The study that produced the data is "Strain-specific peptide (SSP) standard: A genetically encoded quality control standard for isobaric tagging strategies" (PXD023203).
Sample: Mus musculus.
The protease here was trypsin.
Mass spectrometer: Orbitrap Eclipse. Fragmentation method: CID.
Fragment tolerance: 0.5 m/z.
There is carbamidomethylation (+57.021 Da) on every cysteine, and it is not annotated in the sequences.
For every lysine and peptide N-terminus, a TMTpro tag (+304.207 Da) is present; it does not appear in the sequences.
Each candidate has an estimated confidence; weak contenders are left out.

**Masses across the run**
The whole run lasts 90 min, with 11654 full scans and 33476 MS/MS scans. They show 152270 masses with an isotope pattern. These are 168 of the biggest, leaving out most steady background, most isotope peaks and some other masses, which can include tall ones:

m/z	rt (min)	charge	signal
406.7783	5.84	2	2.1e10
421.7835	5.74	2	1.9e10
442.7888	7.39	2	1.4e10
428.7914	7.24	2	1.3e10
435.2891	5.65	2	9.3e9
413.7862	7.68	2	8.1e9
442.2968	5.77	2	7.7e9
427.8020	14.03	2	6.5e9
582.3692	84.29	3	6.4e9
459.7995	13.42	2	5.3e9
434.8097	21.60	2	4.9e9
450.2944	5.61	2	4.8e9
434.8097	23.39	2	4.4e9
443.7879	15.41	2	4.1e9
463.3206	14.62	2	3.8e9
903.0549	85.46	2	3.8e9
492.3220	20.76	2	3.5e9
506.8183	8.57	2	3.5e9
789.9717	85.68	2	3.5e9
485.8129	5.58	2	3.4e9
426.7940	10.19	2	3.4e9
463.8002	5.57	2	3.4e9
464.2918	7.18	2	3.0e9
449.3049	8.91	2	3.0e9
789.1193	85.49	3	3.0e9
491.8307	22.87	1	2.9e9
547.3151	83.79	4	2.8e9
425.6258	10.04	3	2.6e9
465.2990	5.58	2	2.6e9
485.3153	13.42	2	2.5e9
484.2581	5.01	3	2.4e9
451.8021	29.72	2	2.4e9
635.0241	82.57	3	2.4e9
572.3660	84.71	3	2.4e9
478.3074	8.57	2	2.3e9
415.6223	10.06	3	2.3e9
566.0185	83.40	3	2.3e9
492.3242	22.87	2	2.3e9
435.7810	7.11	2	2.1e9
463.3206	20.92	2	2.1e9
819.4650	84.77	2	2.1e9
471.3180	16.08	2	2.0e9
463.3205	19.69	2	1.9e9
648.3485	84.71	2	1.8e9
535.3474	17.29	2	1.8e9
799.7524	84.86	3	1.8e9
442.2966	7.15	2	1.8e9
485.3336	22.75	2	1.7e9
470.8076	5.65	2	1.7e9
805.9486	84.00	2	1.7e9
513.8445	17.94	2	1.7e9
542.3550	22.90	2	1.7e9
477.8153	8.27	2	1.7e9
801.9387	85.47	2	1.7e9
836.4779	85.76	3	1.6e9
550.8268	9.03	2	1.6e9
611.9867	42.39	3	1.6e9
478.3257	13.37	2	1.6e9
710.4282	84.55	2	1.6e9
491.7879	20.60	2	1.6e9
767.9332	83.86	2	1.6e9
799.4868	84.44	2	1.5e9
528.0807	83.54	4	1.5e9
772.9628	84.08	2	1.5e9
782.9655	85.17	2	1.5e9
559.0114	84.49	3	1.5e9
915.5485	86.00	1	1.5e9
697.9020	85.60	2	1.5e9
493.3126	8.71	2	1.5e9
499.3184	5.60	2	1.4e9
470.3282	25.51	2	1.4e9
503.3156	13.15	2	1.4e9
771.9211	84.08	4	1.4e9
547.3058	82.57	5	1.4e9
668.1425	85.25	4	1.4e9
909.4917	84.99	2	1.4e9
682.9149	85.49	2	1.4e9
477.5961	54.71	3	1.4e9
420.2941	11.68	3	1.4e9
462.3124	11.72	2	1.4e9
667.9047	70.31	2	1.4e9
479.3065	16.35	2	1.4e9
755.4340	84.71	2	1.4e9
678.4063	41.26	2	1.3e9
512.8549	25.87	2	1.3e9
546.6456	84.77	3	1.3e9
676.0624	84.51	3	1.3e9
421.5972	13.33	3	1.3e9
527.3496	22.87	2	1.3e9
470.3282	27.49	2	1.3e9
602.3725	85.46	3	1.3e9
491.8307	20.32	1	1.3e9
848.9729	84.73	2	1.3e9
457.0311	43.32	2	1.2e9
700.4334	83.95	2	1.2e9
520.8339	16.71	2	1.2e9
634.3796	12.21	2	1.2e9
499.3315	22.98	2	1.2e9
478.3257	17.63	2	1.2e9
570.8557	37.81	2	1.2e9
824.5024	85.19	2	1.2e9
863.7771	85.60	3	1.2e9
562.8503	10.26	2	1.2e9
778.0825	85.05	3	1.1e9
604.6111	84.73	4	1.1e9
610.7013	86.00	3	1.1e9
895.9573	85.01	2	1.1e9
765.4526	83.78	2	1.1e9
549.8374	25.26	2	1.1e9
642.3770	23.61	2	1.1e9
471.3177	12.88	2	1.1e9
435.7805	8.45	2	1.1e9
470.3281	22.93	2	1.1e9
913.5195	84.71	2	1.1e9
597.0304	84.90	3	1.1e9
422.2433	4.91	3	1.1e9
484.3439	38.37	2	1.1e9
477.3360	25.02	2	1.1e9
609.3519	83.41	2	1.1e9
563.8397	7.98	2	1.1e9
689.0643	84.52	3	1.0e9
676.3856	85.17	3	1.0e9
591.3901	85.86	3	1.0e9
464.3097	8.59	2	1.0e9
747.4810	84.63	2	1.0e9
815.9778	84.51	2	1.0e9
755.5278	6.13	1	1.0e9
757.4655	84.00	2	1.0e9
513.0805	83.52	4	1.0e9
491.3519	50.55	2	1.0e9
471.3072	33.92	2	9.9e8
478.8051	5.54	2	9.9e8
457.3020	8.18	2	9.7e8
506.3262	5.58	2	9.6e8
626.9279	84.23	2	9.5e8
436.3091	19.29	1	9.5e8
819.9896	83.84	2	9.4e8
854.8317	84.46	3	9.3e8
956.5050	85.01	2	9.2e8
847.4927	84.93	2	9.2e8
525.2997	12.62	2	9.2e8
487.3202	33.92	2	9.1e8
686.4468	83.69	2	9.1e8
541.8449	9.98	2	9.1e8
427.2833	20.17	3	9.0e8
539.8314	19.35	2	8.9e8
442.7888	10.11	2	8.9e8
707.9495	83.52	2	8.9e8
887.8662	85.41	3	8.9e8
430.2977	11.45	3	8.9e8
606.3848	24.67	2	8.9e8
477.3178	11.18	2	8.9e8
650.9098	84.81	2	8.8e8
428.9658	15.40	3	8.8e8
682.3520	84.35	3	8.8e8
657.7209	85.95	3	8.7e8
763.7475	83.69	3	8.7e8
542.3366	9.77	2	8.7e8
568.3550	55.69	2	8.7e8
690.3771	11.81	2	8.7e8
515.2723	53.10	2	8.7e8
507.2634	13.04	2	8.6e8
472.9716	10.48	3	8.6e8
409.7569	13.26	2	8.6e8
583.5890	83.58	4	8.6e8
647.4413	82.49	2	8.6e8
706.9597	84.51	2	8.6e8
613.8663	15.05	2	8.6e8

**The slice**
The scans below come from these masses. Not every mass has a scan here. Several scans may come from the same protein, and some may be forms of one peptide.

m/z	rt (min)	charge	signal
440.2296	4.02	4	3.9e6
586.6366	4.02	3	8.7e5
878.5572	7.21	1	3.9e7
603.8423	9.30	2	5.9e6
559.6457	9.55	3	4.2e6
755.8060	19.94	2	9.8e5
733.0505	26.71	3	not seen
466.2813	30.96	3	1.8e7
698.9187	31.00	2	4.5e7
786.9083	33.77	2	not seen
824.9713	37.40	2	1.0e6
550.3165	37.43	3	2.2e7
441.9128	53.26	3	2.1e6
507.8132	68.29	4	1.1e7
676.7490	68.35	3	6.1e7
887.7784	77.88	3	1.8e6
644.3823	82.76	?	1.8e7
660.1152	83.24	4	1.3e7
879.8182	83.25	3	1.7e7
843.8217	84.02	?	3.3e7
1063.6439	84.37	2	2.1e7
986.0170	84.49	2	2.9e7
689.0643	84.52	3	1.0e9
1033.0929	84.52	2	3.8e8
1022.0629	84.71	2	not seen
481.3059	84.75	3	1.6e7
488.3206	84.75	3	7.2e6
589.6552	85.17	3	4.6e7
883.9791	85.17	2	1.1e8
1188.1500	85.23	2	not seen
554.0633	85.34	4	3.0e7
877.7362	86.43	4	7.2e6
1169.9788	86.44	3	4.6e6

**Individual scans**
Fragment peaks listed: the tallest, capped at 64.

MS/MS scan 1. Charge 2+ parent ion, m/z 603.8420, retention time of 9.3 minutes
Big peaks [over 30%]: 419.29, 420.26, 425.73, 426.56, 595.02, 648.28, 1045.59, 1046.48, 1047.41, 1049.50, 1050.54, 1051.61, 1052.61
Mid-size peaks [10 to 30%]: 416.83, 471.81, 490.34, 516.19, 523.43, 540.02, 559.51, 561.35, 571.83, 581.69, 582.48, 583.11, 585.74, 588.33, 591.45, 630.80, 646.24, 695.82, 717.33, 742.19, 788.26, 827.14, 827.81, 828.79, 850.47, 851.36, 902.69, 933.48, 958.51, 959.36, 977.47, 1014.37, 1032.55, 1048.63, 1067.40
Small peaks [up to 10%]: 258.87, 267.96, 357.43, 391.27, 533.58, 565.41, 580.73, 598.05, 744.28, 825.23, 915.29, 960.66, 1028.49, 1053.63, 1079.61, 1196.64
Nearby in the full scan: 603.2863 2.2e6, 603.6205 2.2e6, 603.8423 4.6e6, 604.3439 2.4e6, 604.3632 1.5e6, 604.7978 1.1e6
Peaks accounted for:
prec-H2O^2+	595.02
b1	419.29
b4	648.28
b3	561.35
b8	1032.55
y6	646.24
b2	490.34
b7	933.48
y7	717.33
a1	391.27
Ranked matches:
1) NAASPTSVR: secure
From: Sideroflexin-2 (Sfxn2, Q925N2)

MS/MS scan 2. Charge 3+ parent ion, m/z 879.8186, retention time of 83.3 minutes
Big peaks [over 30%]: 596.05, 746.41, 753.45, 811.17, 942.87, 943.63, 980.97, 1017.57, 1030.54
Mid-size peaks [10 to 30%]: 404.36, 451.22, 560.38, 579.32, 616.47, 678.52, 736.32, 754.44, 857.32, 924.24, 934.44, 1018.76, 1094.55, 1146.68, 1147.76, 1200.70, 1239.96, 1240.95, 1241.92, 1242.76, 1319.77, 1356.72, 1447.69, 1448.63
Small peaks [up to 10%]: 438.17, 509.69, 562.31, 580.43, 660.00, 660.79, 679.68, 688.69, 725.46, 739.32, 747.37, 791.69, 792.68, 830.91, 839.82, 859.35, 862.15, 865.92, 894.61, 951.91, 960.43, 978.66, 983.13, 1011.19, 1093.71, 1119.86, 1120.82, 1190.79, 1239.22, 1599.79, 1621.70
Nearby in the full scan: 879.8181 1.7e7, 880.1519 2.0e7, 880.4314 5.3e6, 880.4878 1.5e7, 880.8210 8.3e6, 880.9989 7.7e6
Peaks accounted for:
y14^2+	942.87
b12^2+	811.17
b4	753.45
b8^2+	596.05
b15^2+	980.97
y6	1017.57
b11^2+	746.41
b4 isotope	754.44
b14^2+	924.24
b3	616.47
b17^2+	1094.55
y7	1146.68
y1	451.22
y10	1447.69
y2	579.32
y14-NH3^2+ or y14-H2O^2+	934.44
y7 isotope	1147.76
y6 isotope	1018.76
y3	678.52
b1	404.36
a4	725.46
b10^2+	688.69
y13^2+	894.61
b13^2+	859.35
b8	1190.79
y2-NH3	562.31
y2 isotope	580.43
Ranked matches:
1) VLVHPPQDGEDEPELVQK: secure
From: ATP-dependent Clp protease proteolytic subunit, mitochondrial (Clpp, O88696)

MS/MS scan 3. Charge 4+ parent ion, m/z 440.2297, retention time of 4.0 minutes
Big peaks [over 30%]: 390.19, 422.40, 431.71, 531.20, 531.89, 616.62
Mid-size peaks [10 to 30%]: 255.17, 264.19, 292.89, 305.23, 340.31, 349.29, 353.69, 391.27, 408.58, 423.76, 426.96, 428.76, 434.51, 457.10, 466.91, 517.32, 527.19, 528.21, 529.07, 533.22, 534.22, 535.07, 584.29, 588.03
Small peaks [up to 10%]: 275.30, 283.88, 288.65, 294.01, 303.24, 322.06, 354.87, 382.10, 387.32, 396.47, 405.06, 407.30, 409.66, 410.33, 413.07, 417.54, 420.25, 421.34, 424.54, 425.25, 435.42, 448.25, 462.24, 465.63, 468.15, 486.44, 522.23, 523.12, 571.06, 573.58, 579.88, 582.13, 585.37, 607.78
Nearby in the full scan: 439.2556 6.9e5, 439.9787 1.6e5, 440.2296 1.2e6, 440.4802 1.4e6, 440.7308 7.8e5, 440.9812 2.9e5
Peaks accounted for:
b8^2+	616.62
b6^2+	531.20
y3	390.19
b5^2+	466.91
y6^2+	349.29
y5	584.29
y4	527.19
b7^2+	588.03
y3 isotope	391.27
b1	420.25
y5 isotope	585.37
y2	303.24
Ranked matches:
1) DRNQNELGHSQR: secure
From: Sideroflexin-2 (Sfxn2, Q925N2)

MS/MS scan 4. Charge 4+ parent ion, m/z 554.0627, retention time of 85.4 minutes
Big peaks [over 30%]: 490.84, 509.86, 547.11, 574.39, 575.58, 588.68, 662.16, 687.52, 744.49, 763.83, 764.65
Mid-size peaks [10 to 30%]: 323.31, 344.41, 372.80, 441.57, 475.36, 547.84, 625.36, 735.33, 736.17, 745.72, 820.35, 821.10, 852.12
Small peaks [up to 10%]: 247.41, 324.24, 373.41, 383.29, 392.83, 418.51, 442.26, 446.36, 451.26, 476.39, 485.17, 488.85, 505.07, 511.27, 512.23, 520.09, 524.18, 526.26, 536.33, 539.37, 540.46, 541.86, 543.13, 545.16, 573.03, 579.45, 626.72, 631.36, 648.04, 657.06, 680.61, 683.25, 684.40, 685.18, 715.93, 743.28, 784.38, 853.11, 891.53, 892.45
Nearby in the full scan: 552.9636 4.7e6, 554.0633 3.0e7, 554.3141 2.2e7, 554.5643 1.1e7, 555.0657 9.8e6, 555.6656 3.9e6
Peaks accounted for:
b3	574.39
y11^2+	763.83
y9^2+	662.16
y11^3+	509.86
y8^2+	588.68
b4	687.52
b5	744.49
y10^3+	490.84
b3 isotope	575.58
y10^2+	735.33
b2	475.36
b4^2+	344.41
b5^2+	372.80
y12^2+	820.35
b6	891.53
b2 isotope	476.39
b6 isotope	892.45
y1	451.26
Ranked matches:
1) LGVLGFFST[Formyl]GDQHAK: uncertain
2) LGVLGFFS[Formyl]TGDQHAK: outside chance
From: Pyrethroid hydrolase Ces2e (Ces2e, Q8BK48), if the peptide is right

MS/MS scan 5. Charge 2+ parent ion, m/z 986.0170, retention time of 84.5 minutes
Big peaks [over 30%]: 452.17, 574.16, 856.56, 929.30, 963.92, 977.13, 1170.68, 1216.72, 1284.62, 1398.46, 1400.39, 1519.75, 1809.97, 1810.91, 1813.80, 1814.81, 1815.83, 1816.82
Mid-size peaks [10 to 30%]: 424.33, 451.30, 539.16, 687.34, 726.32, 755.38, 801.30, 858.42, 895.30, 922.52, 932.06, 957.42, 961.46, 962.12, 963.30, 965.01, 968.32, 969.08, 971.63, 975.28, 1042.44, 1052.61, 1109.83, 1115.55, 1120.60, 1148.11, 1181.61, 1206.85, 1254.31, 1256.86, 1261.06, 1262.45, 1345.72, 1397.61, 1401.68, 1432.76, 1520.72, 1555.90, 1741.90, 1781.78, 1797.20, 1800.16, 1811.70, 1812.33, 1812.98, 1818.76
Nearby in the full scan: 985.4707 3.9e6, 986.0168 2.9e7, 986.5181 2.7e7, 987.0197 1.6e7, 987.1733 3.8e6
Peaks accounted for:
y13	1519.75
y10	1216.72
y5	574.16
b8	1284.62
prec-H2O^2+	977.13
b7	1170.68
b1	452.17
y8	929.30
b5	856.56
b4	755.38
y12	1432.76
b2	539.16
y13 isotope	1520.72
y7	801.30
b9	1397.61
y11	1345.72
y9	1115.55
b6	1042.44
a1	424.33
b11	1555.90
y6	687.34
Ranked matches:
1) FSSETWQNLGTLQR: secure
From: Putative protein-lysine deacylase ABHD14B (Abhd14b, Q8VCR7)

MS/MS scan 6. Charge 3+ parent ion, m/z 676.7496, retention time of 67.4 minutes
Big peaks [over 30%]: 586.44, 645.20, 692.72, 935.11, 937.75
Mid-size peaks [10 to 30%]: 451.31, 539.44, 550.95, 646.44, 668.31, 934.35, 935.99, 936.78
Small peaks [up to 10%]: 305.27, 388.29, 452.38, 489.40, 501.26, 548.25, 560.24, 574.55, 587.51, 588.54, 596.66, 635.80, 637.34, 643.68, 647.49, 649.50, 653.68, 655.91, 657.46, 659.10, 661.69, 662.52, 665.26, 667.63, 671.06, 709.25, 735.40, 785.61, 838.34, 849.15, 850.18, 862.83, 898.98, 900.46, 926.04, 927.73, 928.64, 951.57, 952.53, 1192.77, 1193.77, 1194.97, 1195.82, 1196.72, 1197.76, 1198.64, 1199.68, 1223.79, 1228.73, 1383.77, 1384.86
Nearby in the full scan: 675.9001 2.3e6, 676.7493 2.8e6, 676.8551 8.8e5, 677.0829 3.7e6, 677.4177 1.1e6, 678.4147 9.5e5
Peaks accounted for:
b7^2+	692.72
y3	645.20
y1	451.31
y4^2+	539.44
b4-H2O	657.46
y2	548.25
b6	951.57
b7	1383.77
y1 isotope	452.38
b3	560.24
b5	838.34
y8^2+	785.61
Ranked matches:
1) PGTDYLKPPK: secure
From: Arginase-1 (Arg1, Q61176)

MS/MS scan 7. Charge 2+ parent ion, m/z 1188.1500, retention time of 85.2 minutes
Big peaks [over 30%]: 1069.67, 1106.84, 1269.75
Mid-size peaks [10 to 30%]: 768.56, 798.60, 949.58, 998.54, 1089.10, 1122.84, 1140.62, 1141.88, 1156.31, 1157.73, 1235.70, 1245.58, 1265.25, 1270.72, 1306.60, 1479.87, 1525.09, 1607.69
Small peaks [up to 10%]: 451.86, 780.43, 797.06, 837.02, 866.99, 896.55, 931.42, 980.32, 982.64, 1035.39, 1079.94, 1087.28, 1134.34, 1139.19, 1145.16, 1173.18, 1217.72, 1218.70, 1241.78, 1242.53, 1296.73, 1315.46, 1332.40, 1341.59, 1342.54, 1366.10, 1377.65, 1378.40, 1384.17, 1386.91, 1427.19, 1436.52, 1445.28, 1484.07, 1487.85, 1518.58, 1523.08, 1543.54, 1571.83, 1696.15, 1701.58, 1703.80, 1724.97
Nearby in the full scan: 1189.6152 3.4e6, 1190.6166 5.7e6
Peaks accounted for:
y7	1106.84
b9	1269.75
b7	1069.67
y9	1306.60
b8	1140.62
b9 isotope	1270.72
b12	1607.69
y8	1235.70
b6	998.54
y4	768.56
b4	798.60
b8-H2O	1122.84
b11	1479.87
y8-NH3	1218.70
a9	1241.78
y13	1724.97
b4-H2O	780.43
y5	896.55
y8-H2O	1217.72
Ranked matches:
1) QMSFSLAAEPIQGPYK: secure
From: Murinoglobulin-1 (Mug1, P28665) (or a close relative)

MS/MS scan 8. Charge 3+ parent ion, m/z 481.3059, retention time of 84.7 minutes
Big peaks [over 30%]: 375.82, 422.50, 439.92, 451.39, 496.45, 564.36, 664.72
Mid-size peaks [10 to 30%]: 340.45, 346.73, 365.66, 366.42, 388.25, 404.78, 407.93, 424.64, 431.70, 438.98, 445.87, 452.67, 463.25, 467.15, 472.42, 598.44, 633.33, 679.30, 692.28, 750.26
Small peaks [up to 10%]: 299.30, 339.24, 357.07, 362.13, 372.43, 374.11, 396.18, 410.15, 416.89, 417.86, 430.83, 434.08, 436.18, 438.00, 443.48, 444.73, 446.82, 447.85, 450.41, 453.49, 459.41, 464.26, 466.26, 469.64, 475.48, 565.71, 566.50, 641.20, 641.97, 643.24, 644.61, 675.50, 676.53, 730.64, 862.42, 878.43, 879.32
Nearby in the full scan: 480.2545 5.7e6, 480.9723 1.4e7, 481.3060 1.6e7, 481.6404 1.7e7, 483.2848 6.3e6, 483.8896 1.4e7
Peaks accounted for:
b6^2+	496.45
y1	451.39
b4^2+	375.82
b5^2+	439.92
y2	564.36
b4	750.26
y3^2+	346.73
b3	679.30
y3	692.28
b5	878.43
b5 isotope	879.32
Ranked matches:
1) LNFAQLK: probable
From: Medium-chain acyl-CoA ligase ACSF2, mitochondrial (Acsf2, Q8VCW8)

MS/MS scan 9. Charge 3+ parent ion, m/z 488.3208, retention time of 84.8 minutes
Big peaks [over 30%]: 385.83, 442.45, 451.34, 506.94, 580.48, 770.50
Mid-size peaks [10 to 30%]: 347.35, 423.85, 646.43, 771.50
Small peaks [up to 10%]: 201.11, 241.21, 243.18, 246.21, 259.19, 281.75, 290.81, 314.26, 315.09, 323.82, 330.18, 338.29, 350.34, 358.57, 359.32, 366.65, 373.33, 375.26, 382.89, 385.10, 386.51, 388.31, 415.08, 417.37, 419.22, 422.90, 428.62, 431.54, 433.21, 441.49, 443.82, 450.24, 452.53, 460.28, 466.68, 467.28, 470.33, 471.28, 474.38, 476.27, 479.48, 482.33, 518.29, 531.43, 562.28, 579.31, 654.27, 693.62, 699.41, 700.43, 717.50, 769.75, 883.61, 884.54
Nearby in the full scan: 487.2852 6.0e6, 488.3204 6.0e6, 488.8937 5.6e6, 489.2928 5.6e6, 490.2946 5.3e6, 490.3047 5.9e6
Peaks accounted for:
b6^2+	442.45
y2	580.48
y1	451.34
b7^2+	506.94
b5^2+	385.83
b5	770.50
y3^2+	347.35
b5 isotope	771.50
b2	531.43
y1 isotope	452.53
b4	699.41
y3	693.62
y4^2+	382.89
b4^2+	350.34
b6	883.61
b4 isotope	700.43
b6 isotope	884.54
Ranked matches:
1) LIPAAIEK: secure
From: Liver carboxylesterase 1 (Ces1, Q8VCC2)

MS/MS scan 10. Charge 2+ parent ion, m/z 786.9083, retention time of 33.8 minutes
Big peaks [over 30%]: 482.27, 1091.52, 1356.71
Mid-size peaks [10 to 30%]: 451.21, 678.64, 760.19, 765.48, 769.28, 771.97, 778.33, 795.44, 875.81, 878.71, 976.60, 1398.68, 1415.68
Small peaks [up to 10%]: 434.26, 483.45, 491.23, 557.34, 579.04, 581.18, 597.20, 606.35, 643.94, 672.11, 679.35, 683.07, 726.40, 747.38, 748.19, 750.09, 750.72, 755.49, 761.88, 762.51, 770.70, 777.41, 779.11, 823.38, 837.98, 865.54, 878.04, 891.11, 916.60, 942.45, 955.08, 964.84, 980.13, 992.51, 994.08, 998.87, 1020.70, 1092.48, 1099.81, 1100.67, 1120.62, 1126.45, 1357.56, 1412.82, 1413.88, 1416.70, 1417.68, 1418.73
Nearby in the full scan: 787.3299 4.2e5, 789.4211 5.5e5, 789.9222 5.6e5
Peaks accounted for:
b8	1091.52
b11	1356.71
y5	482.27
b7	976.60
y8	795.44
a4	679.35
b11 isotope	1357.56
y8-H2O	777.41
b3	606.35
y6	597.20
b8 isotope	1092.48
y5 isotope	483.45
b1	434.26
Ranked matches:
1) ETATAPTDPPAPT: secure
From: ATP-dependent Clp protease proteolytic subunit, mitochondrial (Clpp, O88696)

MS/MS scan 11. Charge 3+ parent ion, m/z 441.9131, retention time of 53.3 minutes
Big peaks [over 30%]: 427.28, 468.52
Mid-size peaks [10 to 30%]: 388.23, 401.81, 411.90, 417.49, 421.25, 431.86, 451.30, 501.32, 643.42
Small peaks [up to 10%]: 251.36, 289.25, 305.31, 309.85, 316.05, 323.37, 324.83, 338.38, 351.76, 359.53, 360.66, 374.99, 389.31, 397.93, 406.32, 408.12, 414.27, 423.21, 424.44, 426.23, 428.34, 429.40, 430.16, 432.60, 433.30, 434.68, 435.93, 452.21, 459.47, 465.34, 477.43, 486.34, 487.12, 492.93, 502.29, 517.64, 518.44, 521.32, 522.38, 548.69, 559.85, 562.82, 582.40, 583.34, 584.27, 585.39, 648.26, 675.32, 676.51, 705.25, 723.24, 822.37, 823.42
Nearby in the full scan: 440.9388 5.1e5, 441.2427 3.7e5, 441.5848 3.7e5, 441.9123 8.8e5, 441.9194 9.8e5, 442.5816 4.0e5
Peaks accounted for: no assignments
Ranked matches: no peptide assigned

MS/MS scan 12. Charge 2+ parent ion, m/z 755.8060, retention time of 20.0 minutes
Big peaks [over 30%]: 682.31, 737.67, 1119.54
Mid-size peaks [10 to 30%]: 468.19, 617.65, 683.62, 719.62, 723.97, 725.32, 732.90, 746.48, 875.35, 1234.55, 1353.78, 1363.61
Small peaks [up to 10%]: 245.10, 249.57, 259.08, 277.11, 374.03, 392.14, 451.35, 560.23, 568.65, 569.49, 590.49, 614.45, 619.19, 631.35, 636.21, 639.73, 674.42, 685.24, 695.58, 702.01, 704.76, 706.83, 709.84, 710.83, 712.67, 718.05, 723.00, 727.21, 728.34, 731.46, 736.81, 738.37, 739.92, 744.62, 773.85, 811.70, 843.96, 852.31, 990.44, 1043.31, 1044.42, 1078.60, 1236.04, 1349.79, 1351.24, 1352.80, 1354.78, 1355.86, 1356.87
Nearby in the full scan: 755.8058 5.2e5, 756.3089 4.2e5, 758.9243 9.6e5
Peaks accounted for:
b6	1119.54
b8	1363.61
b7	1234.55
b3	746.48
b1	468.19
b4	875.35
y2-H2O	259.08
b5	990.44
b2	631.35
y3	392.14
y5	636.21
y8	1043.31
y2	277.11
Ranked matches:
1) YYDEDEDEE: secure
From: LIM domain and actin-binding protein 1 (Lima1, Q9ERG0)

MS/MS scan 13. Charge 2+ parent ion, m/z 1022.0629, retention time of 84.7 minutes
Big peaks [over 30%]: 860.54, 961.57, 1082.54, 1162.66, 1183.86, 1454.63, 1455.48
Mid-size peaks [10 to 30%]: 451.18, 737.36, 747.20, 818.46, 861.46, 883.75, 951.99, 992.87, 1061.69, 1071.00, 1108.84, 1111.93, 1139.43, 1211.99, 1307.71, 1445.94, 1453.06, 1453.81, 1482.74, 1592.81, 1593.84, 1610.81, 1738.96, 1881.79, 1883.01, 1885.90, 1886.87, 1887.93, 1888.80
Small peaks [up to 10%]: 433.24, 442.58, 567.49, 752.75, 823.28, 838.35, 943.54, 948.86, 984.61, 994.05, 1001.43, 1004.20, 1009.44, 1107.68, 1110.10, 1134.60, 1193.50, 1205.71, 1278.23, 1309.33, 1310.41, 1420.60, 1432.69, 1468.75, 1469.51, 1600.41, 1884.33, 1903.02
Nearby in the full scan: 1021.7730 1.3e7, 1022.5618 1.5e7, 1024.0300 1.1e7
Peaks accounted for:
y7	1082.54
b5	961.57
b4	860.54
y8	1183.86
b11	1592.81
y1	451.18
b4 isotope	861.46
b11 isotope	1593.84
y4	737.36
b3	747.20
y10	1482.74
y11	1610.81
y5	838.35
b5-H2O	943.54
b7	1205.71
b9	1420.60
Ranked matches:
1) QQWITPFTNGDK: secure
From: Short-chain specific acyl-CoA dehydrogenase, mitochondrial (Acads, Q07417)

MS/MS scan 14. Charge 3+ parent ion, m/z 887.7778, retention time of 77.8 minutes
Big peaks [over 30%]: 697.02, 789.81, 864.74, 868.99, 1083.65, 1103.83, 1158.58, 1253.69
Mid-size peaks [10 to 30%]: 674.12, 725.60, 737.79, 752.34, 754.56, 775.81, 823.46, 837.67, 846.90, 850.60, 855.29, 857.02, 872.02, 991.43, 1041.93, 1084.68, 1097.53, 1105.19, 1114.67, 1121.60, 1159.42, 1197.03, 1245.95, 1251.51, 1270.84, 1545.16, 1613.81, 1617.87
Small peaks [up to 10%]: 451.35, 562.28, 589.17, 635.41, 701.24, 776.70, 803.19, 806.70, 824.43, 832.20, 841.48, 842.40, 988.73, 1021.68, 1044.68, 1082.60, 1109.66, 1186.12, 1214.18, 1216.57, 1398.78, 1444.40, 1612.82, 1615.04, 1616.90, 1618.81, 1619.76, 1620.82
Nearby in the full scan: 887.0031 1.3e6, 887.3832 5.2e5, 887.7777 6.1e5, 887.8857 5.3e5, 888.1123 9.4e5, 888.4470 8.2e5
Peaks accounted for:
y6	1083.65
b11^2+	697.02
b9	1158.58
b12^2+	789.81
y9^2+	752.34
y6 isotope	1084.68
b9 isotope	1159.42
y17^2+	1121.60
y11^2+	837.67
b16^2+	1041.93
b6-H2O	841.48
y2-NH3	562.28
y1	451.35
y10	1616.90
y7^2+	635.41
Ranked matches:
1) N[Deamidated]GNPNGEGLPHWPEYDQK: favoured
2) NGNPN[Deamidated]GEGLPHWPEYDQK: outside chance
From: Liver carboxylesterase 1 (Ces1, Q8VCC2)

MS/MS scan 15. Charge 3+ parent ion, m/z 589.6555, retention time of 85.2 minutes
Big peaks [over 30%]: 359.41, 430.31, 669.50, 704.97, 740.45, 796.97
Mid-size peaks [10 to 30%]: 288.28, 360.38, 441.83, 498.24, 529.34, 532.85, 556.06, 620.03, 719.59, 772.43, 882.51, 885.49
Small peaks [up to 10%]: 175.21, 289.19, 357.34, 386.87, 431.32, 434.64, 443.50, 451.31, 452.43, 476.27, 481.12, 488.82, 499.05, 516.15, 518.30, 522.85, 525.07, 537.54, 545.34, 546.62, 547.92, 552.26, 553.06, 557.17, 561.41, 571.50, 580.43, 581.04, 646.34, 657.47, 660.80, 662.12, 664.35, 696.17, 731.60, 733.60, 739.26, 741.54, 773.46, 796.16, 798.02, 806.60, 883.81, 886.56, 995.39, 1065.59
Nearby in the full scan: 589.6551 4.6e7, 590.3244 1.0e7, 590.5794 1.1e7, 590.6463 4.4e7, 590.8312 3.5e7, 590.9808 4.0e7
Peaks accounted for:
b9^2+	669.50
b10^2+	704.97
b11^2+	740.45
y3	359.41
y4	430.31
b12^2+	796.97
y7	772.43
b5	882.51
b6^2+	498.24
b5^2+	441.83
b4	719.59
b8^2+	620.03
b7^2+	556.06
y2	288.28
y5	529.34
y8	885.49
y3 isotope	360.38
y6	657.47
y8^2+	443.50
y9^2+	525.07
y1	175.21
y4 isotope	431.32
y8 isotope	886.56
y7 isotope	773.46
b2	476.27
y7^2+	386.87
y11^2+	646.34
Ranked matches:
1) GNWGYLDQVAALR: secure
From: Pyrethroid hydrolase Ces2e (Ces2e, Q8BK48) (or a close relative)

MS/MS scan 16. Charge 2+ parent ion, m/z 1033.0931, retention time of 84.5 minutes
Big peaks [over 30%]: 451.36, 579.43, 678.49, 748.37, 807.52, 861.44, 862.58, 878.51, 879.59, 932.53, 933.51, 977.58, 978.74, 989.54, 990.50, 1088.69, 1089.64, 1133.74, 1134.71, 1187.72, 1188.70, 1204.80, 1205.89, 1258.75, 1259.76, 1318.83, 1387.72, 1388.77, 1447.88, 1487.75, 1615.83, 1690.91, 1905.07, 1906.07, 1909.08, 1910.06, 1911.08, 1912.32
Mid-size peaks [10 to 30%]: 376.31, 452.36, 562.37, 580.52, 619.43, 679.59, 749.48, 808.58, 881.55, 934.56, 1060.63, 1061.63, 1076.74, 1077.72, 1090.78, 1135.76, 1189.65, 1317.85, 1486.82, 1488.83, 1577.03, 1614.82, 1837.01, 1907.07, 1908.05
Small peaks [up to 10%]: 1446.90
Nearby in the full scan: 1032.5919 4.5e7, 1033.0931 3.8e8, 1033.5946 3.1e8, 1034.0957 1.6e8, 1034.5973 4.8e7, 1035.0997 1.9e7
Peaks accounted for:
b8	1088.69
y6	977.58
b6	932.53
y5	878.51
b9	1187.72
y8	1133.74
y3	678.49
y2	579.43
b5	861.44
b4	748.37
y1	451.36
b7	989.54
y9	1204.80
y4	807.52
b11	1387.72
b7 isotope	990.50
b10	1258.75
b3	619.43
y3 isotope	679.59
y10	1317.85
b12	1486.82
y2-NH3	562.37
b13	1614.82
y7	1076.74
a8	1060.63
y2 isotope	580.52
y1 isotope	452.36
b1	376.31
y11	1446.90
Ranked matches:
1) ANEELAGVVAEVQK: secure
From: Arginase-1 (Arg1, Q61176)

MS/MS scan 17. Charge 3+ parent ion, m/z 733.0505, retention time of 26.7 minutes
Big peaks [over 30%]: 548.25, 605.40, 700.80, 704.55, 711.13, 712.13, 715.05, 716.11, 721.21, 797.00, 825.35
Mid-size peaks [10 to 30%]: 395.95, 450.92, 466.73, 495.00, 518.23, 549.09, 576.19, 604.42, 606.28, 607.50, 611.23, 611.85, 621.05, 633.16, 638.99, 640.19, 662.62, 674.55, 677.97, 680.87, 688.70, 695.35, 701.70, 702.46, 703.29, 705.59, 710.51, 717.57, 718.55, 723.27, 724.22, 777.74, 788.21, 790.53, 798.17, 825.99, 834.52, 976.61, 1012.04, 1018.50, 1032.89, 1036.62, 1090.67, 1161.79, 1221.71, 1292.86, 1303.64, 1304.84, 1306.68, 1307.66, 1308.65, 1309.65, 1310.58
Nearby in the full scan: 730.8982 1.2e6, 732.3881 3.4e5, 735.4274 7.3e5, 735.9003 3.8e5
Peaks accounted for:
y3	605.40
b16^2+	825.35
b13^2+	704.55
y2	548.25
b15^2+	797.00
b5	721.21
b11^2+	611.23
y5	790.53
b11	1221.71
b8	1036.62
y3 isotope	606.28
y7	976.61
b5-H2O	703.29
b6	834.52
y11^2+	638.99
b8-H2O	1018.50
Ranked matches:
1) SQGSGLSS[Formyl]GGAGEGQGPK: outside chance
2) SQGSGLS[Formyl]SGGAGEGQGPK: outside chance
From: Bifunctional glutamate/proline--tRNA ligase (Eprs1, Q8CGC7), if the peptide is right

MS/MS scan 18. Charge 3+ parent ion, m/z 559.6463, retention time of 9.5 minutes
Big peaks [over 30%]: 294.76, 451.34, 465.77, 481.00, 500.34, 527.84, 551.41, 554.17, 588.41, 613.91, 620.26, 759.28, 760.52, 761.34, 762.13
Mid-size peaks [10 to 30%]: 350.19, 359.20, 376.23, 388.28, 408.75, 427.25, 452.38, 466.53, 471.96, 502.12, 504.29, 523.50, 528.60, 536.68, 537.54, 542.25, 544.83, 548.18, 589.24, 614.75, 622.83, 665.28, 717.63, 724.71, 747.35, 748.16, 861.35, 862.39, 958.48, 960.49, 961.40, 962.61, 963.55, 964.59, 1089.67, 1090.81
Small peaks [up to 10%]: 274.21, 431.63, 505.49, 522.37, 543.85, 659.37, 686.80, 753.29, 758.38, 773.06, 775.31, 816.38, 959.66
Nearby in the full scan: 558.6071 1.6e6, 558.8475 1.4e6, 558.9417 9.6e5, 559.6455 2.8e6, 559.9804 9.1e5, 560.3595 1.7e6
Peaks accounted for:
y1	451.34
y2	588.41
y2^2+	294.76
b8^2+	613.91
b6^2+	481.00
y5^2+	465.77
b4	747.35
y4^2+	408.75
y3	717.63
b6	960.49
y2 isotope	589.24
b4 isotope	748.16
b5	861.35
y1 isotope	452.38
b7	1089.67
y6^2+	523.50
b1	376.23
b6-H2O^2+	471.96
b2	504.29
y4	816.38
b5^2+	431.63
Ranked matches:
1) AQQN[Deamidated]NVEHK: favoured
2) AQQ[Deamidated]NNVEHK: outside chance
From: Small ribosomal subunit protein eS7 (Rps7, P62082)

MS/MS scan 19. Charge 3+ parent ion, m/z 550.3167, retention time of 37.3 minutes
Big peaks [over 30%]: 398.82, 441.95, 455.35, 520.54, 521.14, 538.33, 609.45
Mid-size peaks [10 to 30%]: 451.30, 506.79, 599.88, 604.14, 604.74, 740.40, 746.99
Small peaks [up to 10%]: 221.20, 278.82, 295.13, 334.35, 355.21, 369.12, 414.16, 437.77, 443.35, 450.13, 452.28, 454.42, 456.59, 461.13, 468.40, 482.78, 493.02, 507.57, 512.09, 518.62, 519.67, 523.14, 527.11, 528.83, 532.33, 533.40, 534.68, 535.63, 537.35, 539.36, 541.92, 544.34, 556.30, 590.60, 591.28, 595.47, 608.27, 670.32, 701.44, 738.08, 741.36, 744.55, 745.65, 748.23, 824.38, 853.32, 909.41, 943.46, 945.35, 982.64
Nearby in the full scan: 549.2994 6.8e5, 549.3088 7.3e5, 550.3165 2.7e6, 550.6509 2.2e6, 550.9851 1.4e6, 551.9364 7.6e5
Peaks accounted for:
b5^2+	455.35
y2	538.33
y3	609.45
b6^2+	521.14
b4^2+	398.82
b8^2+	599.88
y1	451.30
y4	740.40
y8^2+	604.14
y1 isotope	452.28
y4 isotope	741.36
y6	982.64
b5	909.41
Ranked matches:
1) HPQELMASK: secure
From: Pyrethroid hydrolase Ces2e (Ces2e, Q8BK48)

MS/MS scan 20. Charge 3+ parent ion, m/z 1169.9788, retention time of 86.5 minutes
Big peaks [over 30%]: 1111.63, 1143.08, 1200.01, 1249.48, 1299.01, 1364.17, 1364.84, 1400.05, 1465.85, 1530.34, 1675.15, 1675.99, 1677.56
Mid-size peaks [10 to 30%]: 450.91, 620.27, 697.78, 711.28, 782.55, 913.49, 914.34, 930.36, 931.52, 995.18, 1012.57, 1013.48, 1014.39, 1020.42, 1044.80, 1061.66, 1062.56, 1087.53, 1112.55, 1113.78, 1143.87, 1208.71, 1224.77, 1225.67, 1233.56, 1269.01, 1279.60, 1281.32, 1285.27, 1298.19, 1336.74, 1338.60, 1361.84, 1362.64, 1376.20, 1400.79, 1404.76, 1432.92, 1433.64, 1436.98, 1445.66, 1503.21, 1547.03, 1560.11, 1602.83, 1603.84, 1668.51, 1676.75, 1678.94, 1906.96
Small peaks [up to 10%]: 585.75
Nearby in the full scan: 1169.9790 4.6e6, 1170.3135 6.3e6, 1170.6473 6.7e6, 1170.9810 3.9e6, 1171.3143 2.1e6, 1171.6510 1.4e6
Peaks accounted for:
b20^2+	1143.08
b24^2+	1364.17
y7	1111.63
b9	1336.74
y8	1224.77
y7 isotope	1112.55
y5	913.49
y9	1361.84
y8 isotope	1225.67
b8	1208.71
y4	782.55
y6	1012.57
b3 or y15^3+	620.27
b7	1061.66
b23^2+	1298.19
y3	711.28
y12	1602.83
y5 isotope	914.34
y10	1432.92
y9 isotope	1362.64
Ranked matches:
1) LSDQTVLFQGAGEAALGIAHLVVMAMEK: secure
From: NADP-dependent malic enzyme (Me1, P06801)

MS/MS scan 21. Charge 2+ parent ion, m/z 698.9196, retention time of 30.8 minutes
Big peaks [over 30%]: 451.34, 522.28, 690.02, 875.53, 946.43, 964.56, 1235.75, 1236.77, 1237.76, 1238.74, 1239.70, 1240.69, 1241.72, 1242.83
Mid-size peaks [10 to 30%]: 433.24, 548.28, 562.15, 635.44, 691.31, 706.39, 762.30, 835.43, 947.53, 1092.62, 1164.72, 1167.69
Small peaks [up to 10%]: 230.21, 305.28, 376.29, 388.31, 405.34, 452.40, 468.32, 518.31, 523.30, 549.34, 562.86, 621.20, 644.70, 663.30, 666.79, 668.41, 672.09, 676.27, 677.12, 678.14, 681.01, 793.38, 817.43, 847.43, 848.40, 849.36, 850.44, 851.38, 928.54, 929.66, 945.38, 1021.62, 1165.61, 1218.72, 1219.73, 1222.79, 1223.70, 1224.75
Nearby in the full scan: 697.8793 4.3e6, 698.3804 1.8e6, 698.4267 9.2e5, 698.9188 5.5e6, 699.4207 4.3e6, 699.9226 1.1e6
Peaks accounted for:
y1	451.34
y2	522.28
b6	946.43
b5	875.53
prec-H2O^2+	690.02
y6	964.56
y3	635.44
b4	762.30
b1	433.24
y5	835.43
b2	562.15
b3	691.31
y4	706.39
b6 isotope	947.53
y1 isotope	452.40
y2 isotope	523.30
a3	663.30
y5-H2O	817.43
b6-H2O	928.54
a1	405.34
a5	847.43
Ranked matches:
1) QEEALAK: probable

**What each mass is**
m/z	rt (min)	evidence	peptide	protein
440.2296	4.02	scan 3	DRNQNELGHSQR	Sfxn2
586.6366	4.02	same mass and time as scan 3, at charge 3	DRNQNELGHSQR	Sfxn2
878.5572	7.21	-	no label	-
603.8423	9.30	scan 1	NAASPTSVR	Sfxn2
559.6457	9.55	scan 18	AQQN[Deamidated]NVEHK (site uncertain)	Rps7
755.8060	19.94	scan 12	YYDEDEDEE	Lima1
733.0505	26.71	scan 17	SQGSGLSS[Formyl]GGAGEGQGPK (only a guess)	Eprs1, if the peptide is right
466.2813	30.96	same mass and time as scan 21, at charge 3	QEEALAK	-
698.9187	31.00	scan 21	QEEALAK	-
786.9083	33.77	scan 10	ETATAPTDPPAPT	Clpp
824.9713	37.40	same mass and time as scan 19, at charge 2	HPQELMASK	Ces2e
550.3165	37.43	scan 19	HPQELMASK	Ces2e
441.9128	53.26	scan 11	no label	-
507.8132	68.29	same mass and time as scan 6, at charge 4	PGTDYLKPPK	Arg1
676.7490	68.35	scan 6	PGTDYLKPPK	Arg1
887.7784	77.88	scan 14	N[Deamidated]GNPNGEGLPHWPEYDQK (site uncertain)	Ces1
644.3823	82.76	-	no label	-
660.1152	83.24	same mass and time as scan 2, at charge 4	VLVHPPQDGEDEPELVQK	Clpp
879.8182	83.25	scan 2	VLVHPPQDGEDEPELVQK	Clpp
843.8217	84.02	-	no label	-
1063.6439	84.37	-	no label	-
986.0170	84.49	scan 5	FSSETWQNLGTLQR	Abhd14b
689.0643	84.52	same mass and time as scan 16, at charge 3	ANEELAGVVAEVQK	Arg1
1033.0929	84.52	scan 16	ANEELAGVVAEVQK	Arg1
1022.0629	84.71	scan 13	QQWITPFTNGDK	Acads
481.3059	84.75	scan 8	LNFAQLK	Acsf2
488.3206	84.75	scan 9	LIPAAIEK	Ces1
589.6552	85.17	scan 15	GNWGYLDQVAALR	Ces2e (or a close relative)
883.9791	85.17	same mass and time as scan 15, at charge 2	GNWGYLDQVAALR	Ces2e (or a close relative)
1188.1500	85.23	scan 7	QMSFSLAAEPIQGPYK	Mug1 (or a close relative)
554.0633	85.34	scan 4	LGVLGFFST[Formyl]GDQHAK (uncertain)	Ces2e, if the peptide is right
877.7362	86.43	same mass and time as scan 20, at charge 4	LSDQTVLFQGAGEAALGIAHLVVMAMEK	Me1
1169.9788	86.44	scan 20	LSDQTVLFQGAGEAALGIAHLVVMAMEK	Me1

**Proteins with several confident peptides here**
- Scans 1 and 3: 2 peptides of Sideroflexin-2 (Sfxn2, Q925N2). These scans cover residues 136-144 and 208-219 of its 322 residues.
- Scans 2 and 10: 2 peptides of ATP-dependent Clp protease proteolytic subunit, mitochondrial (Clpp, O88696). These scans cover residues 240-270 of its 272 residues.
- Scans 6 and 16: 2 peptides of Arginase-1 (Arg1, Q61176). These scans cover residues 76-89 and 314-323 of its 323 residues.
- Scans 9 and 14: 2 peptides of Liver carboxylesterase 1 (Ces1, Q8VCC2). These scans cover residues 393-400 and 504-521 of its 565 residues.
- Scans 15 and 19: 2 peptides of Pyrethroid hydrolase Ces2e (Ces2e, Q8BK48). These scans cover residues 194-206 and 322-330 of its 559 residues. 1 of the peptides could also come from a close relative. Scan 4 may belong here too.